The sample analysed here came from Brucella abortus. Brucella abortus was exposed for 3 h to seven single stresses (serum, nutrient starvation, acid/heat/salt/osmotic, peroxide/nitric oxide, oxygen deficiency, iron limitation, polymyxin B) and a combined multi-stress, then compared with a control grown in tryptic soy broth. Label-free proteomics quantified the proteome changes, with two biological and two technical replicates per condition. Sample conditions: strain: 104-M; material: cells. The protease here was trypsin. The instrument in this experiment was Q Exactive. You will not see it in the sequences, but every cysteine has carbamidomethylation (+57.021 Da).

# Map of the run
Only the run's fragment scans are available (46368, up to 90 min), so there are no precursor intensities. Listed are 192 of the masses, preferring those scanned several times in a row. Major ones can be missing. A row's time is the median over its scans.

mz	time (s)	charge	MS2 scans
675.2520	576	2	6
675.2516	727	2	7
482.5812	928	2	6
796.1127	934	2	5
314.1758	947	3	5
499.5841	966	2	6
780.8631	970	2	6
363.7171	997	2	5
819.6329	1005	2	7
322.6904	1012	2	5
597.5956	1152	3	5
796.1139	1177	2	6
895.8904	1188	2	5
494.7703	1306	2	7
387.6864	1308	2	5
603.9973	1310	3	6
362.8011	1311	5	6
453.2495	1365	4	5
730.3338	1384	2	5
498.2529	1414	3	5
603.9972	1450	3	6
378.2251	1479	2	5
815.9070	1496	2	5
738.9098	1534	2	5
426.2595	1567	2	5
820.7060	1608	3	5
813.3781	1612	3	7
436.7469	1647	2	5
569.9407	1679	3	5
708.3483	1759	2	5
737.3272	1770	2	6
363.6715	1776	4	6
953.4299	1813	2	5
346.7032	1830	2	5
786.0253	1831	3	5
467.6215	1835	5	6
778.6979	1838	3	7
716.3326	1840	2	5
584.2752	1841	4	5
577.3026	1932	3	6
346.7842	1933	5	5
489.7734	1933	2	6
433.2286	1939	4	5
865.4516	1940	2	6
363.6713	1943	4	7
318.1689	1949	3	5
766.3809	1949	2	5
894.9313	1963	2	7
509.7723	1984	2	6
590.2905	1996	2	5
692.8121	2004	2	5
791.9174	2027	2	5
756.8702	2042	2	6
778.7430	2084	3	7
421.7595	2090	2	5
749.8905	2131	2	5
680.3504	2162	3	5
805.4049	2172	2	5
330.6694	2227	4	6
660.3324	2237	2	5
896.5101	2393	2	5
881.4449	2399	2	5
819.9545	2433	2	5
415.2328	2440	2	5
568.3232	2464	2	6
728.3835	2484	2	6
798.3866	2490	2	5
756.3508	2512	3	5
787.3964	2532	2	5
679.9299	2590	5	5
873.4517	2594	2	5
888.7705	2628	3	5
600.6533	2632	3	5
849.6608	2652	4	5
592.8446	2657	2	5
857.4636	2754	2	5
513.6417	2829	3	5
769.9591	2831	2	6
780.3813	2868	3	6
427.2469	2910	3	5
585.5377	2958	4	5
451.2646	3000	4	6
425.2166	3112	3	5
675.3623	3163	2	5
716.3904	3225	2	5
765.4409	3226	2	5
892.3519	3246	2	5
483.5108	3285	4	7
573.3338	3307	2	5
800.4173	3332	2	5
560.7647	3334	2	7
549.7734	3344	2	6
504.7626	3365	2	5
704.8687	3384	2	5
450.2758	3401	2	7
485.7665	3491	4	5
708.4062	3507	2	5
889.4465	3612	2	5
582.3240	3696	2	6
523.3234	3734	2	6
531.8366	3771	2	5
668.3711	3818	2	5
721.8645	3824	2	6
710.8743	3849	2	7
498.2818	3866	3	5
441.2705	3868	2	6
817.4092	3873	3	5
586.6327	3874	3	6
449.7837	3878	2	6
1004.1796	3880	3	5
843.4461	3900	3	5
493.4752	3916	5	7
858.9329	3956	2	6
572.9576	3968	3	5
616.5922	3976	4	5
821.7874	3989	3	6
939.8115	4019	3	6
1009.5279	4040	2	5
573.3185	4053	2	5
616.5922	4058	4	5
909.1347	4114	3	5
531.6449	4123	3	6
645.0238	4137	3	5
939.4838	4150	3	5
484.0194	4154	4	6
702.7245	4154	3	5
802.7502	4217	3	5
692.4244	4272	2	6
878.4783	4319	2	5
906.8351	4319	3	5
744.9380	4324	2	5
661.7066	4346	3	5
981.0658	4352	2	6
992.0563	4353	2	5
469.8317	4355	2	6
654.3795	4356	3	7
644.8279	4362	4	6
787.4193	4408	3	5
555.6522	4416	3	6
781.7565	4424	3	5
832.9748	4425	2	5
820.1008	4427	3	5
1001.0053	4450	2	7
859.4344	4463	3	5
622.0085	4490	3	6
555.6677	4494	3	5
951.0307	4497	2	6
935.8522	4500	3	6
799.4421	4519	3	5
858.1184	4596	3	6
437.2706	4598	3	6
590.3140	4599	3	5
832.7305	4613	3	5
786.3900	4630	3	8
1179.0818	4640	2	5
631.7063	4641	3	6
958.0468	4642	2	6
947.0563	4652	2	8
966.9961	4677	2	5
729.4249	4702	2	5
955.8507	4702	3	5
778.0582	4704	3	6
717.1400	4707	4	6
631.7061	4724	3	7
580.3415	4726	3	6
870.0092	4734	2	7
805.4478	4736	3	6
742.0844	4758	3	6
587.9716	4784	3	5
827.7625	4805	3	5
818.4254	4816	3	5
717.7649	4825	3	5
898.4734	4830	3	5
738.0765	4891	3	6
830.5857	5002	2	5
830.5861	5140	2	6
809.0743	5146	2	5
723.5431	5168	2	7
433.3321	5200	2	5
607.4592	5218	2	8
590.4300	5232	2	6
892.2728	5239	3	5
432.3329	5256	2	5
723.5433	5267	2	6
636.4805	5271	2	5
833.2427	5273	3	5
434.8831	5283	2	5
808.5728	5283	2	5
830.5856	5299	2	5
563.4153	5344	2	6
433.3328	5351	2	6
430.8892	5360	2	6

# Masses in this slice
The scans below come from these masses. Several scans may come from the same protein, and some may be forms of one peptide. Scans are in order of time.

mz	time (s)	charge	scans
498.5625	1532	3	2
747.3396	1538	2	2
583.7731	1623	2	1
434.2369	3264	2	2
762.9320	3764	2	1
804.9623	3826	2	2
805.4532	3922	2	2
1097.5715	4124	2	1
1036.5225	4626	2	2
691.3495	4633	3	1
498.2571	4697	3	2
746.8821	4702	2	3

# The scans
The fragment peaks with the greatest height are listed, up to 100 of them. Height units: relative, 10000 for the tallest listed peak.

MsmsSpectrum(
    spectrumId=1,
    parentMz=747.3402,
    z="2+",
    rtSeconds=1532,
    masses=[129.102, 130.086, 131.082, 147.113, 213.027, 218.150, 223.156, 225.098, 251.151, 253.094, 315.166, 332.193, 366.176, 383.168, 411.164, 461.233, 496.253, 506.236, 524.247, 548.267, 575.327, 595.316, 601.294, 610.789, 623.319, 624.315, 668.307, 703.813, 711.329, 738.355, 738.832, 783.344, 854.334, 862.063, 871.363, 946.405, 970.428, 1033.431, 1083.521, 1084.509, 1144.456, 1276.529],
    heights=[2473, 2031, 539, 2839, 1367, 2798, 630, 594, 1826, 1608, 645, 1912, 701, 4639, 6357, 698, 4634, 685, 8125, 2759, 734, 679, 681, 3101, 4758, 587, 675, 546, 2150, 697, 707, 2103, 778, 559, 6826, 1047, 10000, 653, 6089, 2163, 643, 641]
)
Sequence: SADHLVCYSENAK
Confidence: 0.99
Source protein: Glycosyl transferase, group 1 family protein (BruAb1_0988, Q57DE5)
Peak labels: 147.113 = y1 | 218.150 = y2 | 332.193 = y3 | 461.233 = y4 | 548.267 = y5 | 711.329 = y6 | 871.363 = y7 | 970.428 = y8 | 1083.521 = y9 | 610.789 = y10^2+ | 668.307 = y11^2+ | 703.813 = y12^2+ | 411.164 = b4 | 524.247 = b5 | 623.319 = b6 | 783.344 = b7 | 946.405 = b8 | 1033.431 = b9 | 1276.529 = b11 | 129.102 = y1-H2O | 130.086 = y1-NH3 | 315.166 = y3-NH3 | 854.334 = y7-NH3 | 506.236 = b5-H2O | 383.168 = b7-H2O^2+ | 1144.456 = b10-H2O | 131.082 = a2 | 496.253 = a5 | 595.316 = a6 | 738.832 = parent-NH3^2+ | 223.156 = internal-HL-CO | 225.098 = internal-DH-CO | 251.151 = internal-HL | 253.094 = internal-DH | 366.176 = internal-DHL

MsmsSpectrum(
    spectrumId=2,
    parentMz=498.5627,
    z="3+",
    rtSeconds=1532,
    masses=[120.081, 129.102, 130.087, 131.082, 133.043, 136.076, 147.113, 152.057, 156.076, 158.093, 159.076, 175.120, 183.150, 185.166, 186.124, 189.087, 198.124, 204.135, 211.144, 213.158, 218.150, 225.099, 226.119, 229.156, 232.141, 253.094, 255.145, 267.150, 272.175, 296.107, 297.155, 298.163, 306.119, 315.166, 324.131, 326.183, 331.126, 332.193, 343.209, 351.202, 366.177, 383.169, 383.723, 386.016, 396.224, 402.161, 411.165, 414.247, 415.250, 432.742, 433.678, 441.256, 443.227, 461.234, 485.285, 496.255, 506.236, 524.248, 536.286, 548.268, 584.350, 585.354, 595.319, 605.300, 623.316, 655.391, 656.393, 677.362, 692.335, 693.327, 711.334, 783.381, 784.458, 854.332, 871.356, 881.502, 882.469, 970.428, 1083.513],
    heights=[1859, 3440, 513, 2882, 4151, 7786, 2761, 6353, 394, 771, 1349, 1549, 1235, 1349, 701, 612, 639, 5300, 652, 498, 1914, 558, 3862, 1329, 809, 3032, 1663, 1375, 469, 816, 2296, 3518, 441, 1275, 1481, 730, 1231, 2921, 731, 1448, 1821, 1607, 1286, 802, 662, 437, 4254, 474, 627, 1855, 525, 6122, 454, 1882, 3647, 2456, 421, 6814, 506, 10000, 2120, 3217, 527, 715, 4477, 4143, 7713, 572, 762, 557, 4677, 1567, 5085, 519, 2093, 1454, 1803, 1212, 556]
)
The same neutral mass as scan 1, at another charge and at about the same time. Shared peaks include scan 1's y2, y3, y4, y5, y6, y7, y8 and y9.
Sequence: SADHLVCYSENAK
Confidence: 0.99
Source protein: Glycosyl transferase, group 1 family protein (BruAb1_0988, Q57DE5)
Peak labels: 147.113 = y1 | 218.150 = y2 | 332.193 = y3 | 461.234 = y4 | 548.268 = y5 | 711.334 = y6 | 871.356 = y7 | 970.428 = y8 | 1083.513 = y9 | 159.076 = b2 | 411.165 = b4 | 524.248 = b5 | 623.316 = b6 | 129.102 = y1-H2O | 130.087 = y1-NH3 | 315.166 = y3-NH3 | 443.227 = y4-H2O | 693.327 = y6-H2O | 854.332 = y7-NH3 | 506.236 = b5-H2O | 605.300 = b6-H2O | 383.169 = b7-H2O^2+ | 131.082 = a2 | 496.255 = a5 | 595.319 = a6 | 324.131 = internal-ADH | 331.126 = internal-SEN | 366.177 = internal-DHL | 402.161 = internal-SENA | 133.043 = imm C(cam) | 136.076 = imm Y
Probable second peptide in the scan: IPQAVAAPAR (2+), giving 175.120 = y1 | 211.144 = b2 | 343.209 = y3 | 414.247 = y4 | 485.285 = y5 | 584.350 = y6 | 655.391 = y7

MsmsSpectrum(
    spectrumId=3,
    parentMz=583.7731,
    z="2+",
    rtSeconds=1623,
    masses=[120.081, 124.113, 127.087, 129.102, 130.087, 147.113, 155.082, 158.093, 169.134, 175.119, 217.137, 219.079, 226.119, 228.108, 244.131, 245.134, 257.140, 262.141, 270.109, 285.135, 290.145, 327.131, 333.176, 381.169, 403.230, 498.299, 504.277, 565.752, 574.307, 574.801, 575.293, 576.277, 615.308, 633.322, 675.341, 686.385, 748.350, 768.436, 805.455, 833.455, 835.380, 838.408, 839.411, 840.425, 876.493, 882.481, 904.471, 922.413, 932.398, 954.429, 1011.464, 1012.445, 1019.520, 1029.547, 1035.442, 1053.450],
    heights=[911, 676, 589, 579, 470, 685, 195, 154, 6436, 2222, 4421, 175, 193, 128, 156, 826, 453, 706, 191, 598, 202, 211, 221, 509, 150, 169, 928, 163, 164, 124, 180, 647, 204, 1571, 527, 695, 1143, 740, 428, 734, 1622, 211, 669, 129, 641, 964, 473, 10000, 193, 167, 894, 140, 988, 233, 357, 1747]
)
Sequence: LMSSDETIDR
Confidence: 0.99
Source protein: Glycosyl transferase, group 1 family protein (BruAb1_0988, Q57DE5)
Peak labels: 175.119 = y1 | 290.145 = y2 | 403.230 = y3 | 504.277 = y4 | 633.322 = y5 | 748.350 = y6 | 835.380 = y7 | 922.413 = y8 | 1053.450 = y9 | 245.134 = b2 | 158.093 = y1-NH3 | 615.308 = y5-H2O | 1035.442 = y9-H2O | 217.137 = a2 | 219.079 = internal-MS
Probable second peptide in the scan: RLVESTFADK (2+), giving 147.113 = y1 | 262.141 = y2 | 333.176 = y3 | 686.385 = b6 | 833.455 = b7 | 1019.520 = b9

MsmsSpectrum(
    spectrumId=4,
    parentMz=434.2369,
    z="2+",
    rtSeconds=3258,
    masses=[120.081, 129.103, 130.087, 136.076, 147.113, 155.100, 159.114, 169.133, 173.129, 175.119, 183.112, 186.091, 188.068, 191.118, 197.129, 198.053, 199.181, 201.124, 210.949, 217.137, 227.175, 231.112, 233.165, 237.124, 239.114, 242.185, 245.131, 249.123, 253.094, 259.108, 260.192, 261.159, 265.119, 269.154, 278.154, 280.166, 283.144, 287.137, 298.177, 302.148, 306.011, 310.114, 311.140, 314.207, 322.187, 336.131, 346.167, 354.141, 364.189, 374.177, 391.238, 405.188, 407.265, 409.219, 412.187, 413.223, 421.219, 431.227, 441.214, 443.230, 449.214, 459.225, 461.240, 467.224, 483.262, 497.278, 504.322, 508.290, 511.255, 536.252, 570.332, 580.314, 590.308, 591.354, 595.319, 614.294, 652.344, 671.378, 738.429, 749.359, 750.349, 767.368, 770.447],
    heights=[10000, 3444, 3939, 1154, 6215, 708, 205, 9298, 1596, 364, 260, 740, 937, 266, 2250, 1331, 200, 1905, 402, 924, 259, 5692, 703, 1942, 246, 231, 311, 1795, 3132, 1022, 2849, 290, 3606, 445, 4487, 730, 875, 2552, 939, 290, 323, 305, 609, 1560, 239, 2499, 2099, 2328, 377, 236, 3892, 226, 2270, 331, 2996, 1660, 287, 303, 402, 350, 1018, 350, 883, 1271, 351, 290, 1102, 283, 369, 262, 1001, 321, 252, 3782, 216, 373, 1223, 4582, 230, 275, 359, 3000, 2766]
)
Sequence: EFSLLMK
Confidence: 0.99
Source protein: Glycosyl transferase, group 1 family protein (BruAb1_0988, Q57DE5)
Peak labels: 147.113 = y1 | 278.154 = y2 | 391.238 = y3 | 504.322 = y4 | 591.354 = y5 | 738.429 = y6 | 129.103 = y1-H2O | 130.087 = y1-NH3 | 259.108 = b2-H2O | 459.225 = b4-H2O | 249.123 = a2 | 314.207 = internal-SLL | 120.081 = imm F

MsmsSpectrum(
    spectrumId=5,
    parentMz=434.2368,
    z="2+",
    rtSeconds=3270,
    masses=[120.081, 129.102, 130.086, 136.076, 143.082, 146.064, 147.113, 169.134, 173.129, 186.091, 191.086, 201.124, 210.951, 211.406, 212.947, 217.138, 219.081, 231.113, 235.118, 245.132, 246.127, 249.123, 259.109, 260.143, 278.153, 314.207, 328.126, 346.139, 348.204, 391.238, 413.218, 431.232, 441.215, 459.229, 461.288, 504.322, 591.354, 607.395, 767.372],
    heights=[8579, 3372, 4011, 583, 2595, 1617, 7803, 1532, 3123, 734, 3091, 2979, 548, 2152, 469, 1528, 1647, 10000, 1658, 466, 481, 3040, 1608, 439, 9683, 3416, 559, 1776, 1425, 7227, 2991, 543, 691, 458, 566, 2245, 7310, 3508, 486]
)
The same precursor as scan 4 and at about the same time. The peaks in common include that scan's y1, y2, y3, y4 and y5.
Sequence: EFSLLMK
Confidence: 0.99
Source protein: Glycosyl transferase, group 1 family protein (BruAb1_0988, Q57DE5)
Peak labels: 147.113 = y1 | 278.153 = y2 | 391.238 = y3 | 504.322 = y4 | 591.354 = y5 | 129.102 = y1-H2O | 130.086 = y1-NH3 | 260.143 = y2-H2O | 259.109 = b2-H2O | 346.139 = b3-H2O | 459.229 = b4-H2O | 249.123 = a2 | 173.129 = internal-SL-CO | 201.124 = internal-SL | 217.138 = internal-LM-CO | 245.132 = internal-LM | 314.207 = internal-SLL | 120.081 = imm F

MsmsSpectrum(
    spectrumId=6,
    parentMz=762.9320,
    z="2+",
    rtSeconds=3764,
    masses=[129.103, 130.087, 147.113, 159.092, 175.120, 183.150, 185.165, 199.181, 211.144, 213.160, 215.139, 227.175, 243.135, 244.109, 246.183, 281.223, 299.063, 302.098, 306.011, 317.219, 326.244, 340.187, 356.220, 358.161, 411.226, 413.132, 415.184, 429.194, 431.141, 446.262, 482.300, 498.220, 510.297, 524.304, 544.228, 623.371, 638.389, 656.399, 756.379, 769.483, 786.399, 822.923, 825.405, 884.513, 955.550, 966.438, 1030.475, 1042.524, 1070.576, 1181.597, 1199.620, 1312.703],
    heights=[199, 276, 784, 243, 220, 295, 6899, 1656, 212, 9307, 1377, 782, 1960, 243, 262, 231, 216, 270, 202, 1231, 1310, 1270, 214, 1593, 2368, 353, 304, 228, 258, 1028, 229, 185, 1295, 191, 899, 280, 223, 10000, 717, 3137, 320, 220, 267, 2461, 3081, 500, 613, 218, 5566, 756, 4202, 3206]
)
Sequence: VLLEDADIPLEAVK
Confidence: 0.99
Source protein: Glycosyl transferase, group 1 family protein (BruAb1_0988, Q57DE5)
Peak labels: 147.113 = y1 | 246.183 = y2 | 317.219 = y3 | 446.262 = y4 | 656.399 = y6 | 769.483 = y7 | 884.513 = y8 | 955.550 = y9 | 1070.576 = y10 | 1199.620 = y11 | 1312.703 = y12 | 213.160 = b2 | 326.244 = b3 | 756.379 = b7 | 129.103 = y1-H2O | 130.087 = y1-NH3 | 638.389 = y6-H2O | 185.165 = a2 | 183.150 = internal-IP-CO | 199.181 = internal-LL-CO | 211.144 = internal-IP | 215.139 = internal-LE-CO | 227.175 = internal-LL | 243.135 = internal-LE | 302.098 = internal-DAD | 340.187 = internal-PLE | 356.220 = internal-LLE | 358.161 = internal-LED | 411.226 = internal-PLEA | 415.184 = internal-DADI | 431.141 = internal-EDAD | 510.297 = internal-PLEAV

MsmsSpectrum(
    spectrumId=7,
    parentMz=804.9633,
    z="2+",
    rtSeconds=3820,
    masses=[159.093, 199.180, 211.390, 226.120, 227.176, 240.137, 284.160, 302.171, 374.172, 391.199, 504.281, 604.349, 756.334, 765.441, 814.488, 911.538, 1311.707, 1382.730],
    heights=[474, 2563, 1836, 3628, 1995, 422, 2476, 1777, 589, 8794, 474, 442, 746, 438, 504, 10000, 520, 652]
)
Sequence: IIATNGQPPLASLWK
Confidence: 0.90
Source protein: Glycosyl transferase, group 1 family protein (BruAb1_0988, Q57DE5)
Peak labels: 604.349 = y5 | 814.488 = y7 | 911.538 = y8 | 1311.707 = y12 | 1382.730 = y13 | 227.176 = b2 | 199.180 = a2 | 226.120 = internal-QP | 159.093 = imm W

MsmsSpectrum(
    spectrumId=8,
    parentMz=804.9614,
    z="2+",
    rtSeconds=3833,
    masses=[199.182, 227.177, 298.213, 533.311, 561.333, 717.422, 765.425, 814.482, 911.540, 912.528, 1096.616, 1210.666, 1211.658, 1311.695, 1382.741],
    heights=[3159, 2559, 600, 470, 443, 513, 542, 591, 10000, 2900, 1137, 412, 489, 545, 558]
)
The same precursor as scan 7 and at about the same time. The peaks in common include that scan's b2, y7, y8, y12 and y13.
Sequence: IIATNGQPPLASLWK
Confidence: 0.99
Source protein: Glycosyl transferase, group 1 family protein (BruAb1_0988, Q57DE5)
Peak labels: 533.311 = y4 | 717.422 = y6 | 814.482 = y7 | 911.540 = y8 | 1096.616 = y10 | 1210.666 = y11 | 1311.695 = y12 | 1382.741 = y13 | 227.177 = b2 | 298.213 = b3 | 199.182 = a2

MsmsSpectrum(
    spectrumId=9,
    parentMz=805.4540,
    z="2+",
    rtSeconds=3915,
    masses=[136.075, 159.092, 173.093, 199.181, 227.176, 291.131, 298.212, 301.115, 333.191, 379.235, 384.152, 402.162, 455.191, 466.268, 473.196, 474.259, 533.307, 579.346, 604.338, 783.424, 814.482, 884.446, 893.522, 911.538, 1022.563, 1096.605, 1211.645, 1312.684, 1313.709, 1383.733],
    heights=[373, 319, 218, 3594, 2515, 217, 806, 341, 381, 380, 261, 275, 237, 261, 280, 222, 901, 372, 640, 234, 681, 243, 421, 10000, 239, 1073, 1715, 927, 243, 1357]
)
Against scan 7, the neutral mass is about 0.98 Da heavier. Recurring here: scan 7's b2, y5, y7 and y8. Shifted by that mass: scan 7's y12 to 1312.684, y13 to 1383.733.
Sequence: IIATN[+0.9840]GQPPLASLWK
Confidence: 0.99
Source protein: Glycosyl transferase, group 1 family protein (BruAb1_0988, Q57DE5)
Peak labels: 333.191 = y2 | 533.307 = y4 | 604.338 = y5 | 814.482 = y7 | 911.538 = y8 | 1096.605 = y10 | 1211.645 = y11 | 1312.684 = y12 | 1383.733 = y13 | 227.176 = b2 | 298.212 = b3 | 893.522 = y8-H2O | 1022.563 = y9-NH3 | 199.181 = a2 | 173.093 = internal-AT | 301.115 = internal-N[+0.9840]GQ | 379.235 = internal-PPLA | 402.162 = internal-TN[+0.9840]GQ | 466.268 = internal-PPLAS | 579.346 = internal-PPLASL | 159.092 = imm W

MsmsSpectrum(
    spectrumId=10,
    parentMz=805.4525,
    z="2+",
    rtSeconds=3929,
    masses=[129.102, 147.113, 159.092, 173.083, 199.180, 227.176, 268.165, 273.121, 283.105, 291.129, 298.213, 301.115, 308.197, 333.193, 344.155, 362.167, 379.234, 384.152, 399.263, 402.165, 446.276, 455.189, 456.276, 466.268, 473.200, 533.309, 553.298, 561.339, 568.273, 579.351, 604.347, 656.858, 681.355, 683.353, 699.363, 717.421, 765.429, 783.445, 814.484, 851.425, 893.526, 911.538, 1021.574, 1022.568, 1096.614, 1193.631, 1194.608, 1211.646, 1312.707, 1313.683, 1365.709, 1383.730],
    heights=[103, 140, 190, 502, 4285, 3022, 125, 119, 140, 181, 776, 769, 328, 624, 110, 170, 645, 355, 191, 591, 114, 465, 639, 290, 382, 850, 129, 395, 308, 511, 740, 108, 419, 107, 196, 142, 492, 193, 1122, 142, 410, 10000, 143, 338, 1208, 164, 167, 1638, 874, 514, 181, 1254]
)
The same precursor as scan 9 and at about the same time. The peaks in common include scan 9's y2, y4, y5, y7, y8, y10, y11 and y13.
Sequence: IIATN[+0.9840]GQPPLASLWK
Confidence: 0.99
Source protein: Glycosyl transferase, group 1 family protein (BruAb1_0988, Q57DE5)
Peak labels: 147.113 = y1 | 333.193 = y2 | 446.276 = y3 | 533.309 = y4 | 604.347 = y5 | 814.484 = y7 | 911.538 = y8 | 456.276 = y8^2+ | 1096.614 = y10 | 1211.646 = y11 | 1383.730 = y13 | 227.176 = b2 | 298.213 = b3 | 399.263 = b4 | 699.363 = b7 | 129.102 = y1-H2O | 893.526 = y8-H2O | 1021.574 = y9-H2O | 1022.568 = y9-NH3 | 1193.631 = y11-H2O | 1194.608 = y11-NH3 | 1365.709 = y13-H2O | 553.298 = b6-H2O | 681.355 = b7-H2O | 199.180 = a2 | 301.115 = internal-N[+0.9840]GQ | 308.197 = internal-PPL | 379.234 = internal-PPLA | 402.165 = internal-TN[+0.9840]GQ | 466.268 = internal-PPLAS | 579.351 = internal-PPLASL | 159.092 = imm W

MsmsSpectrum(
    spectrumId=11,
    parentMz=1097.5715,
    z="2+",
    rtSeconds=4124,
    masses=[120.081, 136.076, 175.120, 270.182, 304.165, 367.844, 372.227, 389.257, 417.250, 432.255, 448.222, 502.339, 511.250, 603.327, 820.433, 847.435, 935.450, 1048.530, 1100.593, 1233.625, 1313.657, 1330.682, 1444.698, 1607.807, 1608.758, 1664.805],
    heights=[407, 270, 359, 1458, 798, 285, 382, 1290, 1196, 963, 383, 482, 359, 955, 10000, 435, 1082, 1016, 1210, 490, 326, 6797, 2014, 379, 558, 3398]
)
Sequence: LGVFIGYNPGQLDPYQGISR
Confidence: 0.99
Source protein: Glycosyl transferase, group 1 family protein (BruAb1_0988, Q57DE5)
Peak labels: 175.120 = y1 | 432.255 = y4 | 820.433 = y7 | 935.450 = y8 | 1048.530 = y9 | 1233.625 = y11 | 1330.682 = y12 | 1444.698 = y13 | 1607.807 = y14 | 1664.805 = y15 | 270.182 = b3 | 417.250 = b4 | 1313.657 = y12-NH3 | 847.435 = b8-NH3 | 389.257 = a4 | 304.165 = internal-GVF | 448.222 = internal-IGYN | 511.250 = internal-PGQLD | 120.081 = imm F | 136.076 = imm Y

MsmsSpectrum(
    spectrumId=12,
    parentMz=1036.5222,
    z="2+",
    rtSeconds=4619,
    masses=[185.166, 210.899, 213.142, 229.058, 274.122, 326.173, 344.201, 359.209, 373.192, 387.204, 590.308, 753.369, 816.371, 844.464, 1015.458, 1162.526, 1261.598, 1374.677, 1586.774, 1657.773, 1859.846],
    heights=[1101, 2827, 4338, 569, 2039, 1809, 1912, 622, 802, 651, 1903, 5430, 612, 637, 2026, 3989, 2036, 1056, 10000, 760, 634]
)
Sequence: IVMAAPDIVFFDYPGNFR
Confidence: 0.99
Source protein: Glycosyl transferase, group 1 family protein (BruAb1_0988, Q57DE5)
Peak labels: 590.308 = y5 | 753.369 = y6 | 1015.458 = y8 | 1162.526 = y9 | 1261.598 = y10 | 1374.677 = y11 | 1586.774 = y13 | 1657.773 = y14 | 1859.846 = y16 | 344.201 = b3 | 185.166 = a2 | 274.122 = internal-MAA | 326.173 = internal-PDI | 373.192 = internal-VMAA

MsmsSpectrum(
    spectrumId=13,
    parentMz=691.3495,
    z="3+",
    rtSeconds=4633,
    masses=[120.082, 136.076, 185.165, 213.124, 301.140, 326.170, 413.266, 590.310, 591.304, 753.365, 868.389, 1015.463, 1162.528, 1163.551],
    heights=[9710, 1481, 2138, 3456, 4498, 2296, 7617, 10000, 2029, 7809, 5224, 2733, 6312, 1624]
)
The same neutral mass as scan 12, at another charge and at about the same time. Shared peaks include that scan's y5, y6, y8 and y9.
Sequence: IVMAAPDIVFFDYPGNFR
Confidence: 0.90
Source protein: Glycosyl transferase, group 1 family protein (BruAb1_0988, Q57DE5)
Peak labels: 590.310 = y5 | 753.365 = y6 | 868.389 = y7 | 1015.463 = y8 | 1162.528 = y9 | 185.165 = a2 | 326.170 = internal-PDI | 120.082 = imm F | 136.076 = imm Y

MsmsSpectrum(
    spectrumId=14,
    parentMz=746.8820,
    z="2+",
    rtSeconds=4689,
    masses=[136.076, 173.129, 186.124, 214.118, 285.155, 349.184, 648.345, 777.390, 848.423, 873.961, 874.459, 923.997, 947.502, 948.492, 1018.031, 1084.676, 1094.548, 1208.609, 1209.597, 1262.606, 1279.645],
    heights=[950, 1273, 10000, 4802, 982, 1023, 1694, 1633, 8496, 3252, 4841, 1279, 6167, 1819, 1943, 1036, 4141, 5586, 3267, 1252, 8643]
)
Sequence: NVANFVAEWLSSR
Confidence: 0.99
Source protein: Glycosyl transferase, group 1 family protein (BruAb1_0988, Q57DE5)
Peak labels: 349.184 = y3 | 648.345 = y5 | 777.390 = y6 | 848.423 = y7 | 947.502 = y8 | 1094.548 = y9 | 1208.609 = y10 | 1279.645 = y11 | 214.118 = b2 | 285.155 = b3 | 1262.606 = y11-NH3 | 186.124 = a2

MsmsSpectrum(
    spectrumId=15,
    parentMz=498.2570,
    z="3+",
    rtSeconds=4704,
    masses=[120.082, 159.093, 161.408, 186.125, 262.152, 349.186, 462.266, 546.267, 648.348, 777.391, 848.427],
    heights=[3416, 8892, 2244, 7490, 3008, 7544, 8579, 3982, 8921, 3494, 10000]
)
Same neutral mass as scan 14, in a different charge state and at about the same time. Recurring here: scan 14's y3, y5, y6 and y7.
Sequence: NVANFVAEWLSSR
Confidence: 0.99
Source protein: Glycosyl transferase, group 1 family protein (BruAb1_0988, Q57DE5)
Peak labels: 262.152 = y2 | 349.186 = y3 | 462.266 = y4 | 648.348 = y5 | 777.391 = y6 | 848.427 = y7 | 546.267 = b5 | 186.125 = a2 | 120.082 = imm F | 159.093 = imm W

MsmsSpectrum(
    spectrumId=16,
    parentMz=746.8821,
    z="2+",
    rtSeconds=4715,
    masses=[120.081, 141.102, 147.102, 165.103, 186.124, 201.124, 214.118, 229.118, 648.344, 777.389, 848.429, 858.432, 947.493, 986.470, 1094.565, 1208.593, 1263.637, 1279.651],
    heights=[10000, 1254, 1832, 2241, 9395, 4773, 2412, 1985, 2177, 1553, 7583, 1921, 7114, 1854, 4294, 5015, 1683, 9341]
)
The same precursor as scan 14 and at about the same time. Recurring here: scan 14's b2, y5, y6, y7, y8, y9, y10 and y11.
Sequence: NVANFVAEWLSSR
Confidence: 0.99
Source protein: Glycosyl transferase, group 1 family protein (BruAb1_0988, Q57DE5)
Peak labels: 648.344 = y5 | 777.389 = y6 | 848.429 = y7 | 947.493 = y8 | 1094.565 = y9 | 1208.593 = y10 | 1279.651 = y11 | 214.118 = b2 | 186.124 = a2 | 201.124 = internal-LS | 120.081 = imm F

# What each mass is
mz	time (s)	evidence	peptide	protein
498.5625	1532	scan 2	SADHLVCYSENAK	Glycosyl transferase, group 1 family protein (Q57DE5)
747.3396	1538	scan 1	SADHLVCYSENAK	Glycosyl transferase, group 1 family protein (Q57DE5)
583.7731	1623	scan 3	LMSSDETIDR	Glycosyl transferase, group 1 family protein (Q57DE5)
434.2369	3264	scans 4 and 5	EFSLLMK	Glycosyl transferase, group 1 family protein (Q57DE5)
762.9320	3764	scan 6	VLLEDADIPLEAVK	Glycosyl transferase, group 1 family protein (Q57DE5)
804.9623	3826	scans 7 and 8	IIATNGQPPLASLWK	Glycosyl transferase, group 1 family protein (Q57DE5)
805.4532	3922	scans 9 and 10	IIATN[+0.9840]GQPPLASLWK	Glycosyl transferase, group 1 family protein (Q57DE5)
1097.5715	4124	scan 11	LGVFIGYNPGQLDPYQGISR	Glycosyl transferase, group 1 family protein (Q57DE5)
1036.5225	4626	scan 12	IVMAAPDIVFFDYPGNFR	Glycosyl transferase, group 1 family protein (Q57DE5)
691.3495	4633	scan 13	IVMAAPDIVFFDYPGNFR	Glycosyl transferase, group 1 family protein (Q57DE5)
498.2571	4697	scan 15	NVANFVAEWLSSR	Glycosyl transferase, group 1 family protein (Q57DE5)
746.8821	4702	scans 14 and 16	NVANFVAEWLSSR	Glycosyl transferase, group 1 family protein (Q57DE5)

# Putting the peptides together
- Scans 1, 2, 3, 4, 5, 6, 7, 8, 9, 10, 11, 12, 13, 14, 15 and 16: 8 peptides of Glycosyl transferase, group 1 family protein (BruAb1_0988, Q57DE5). These scans cover residues 4-23, 53-81, 105-117, 179-188, 193-199, 227-244 and 261-273 of its 519 residues.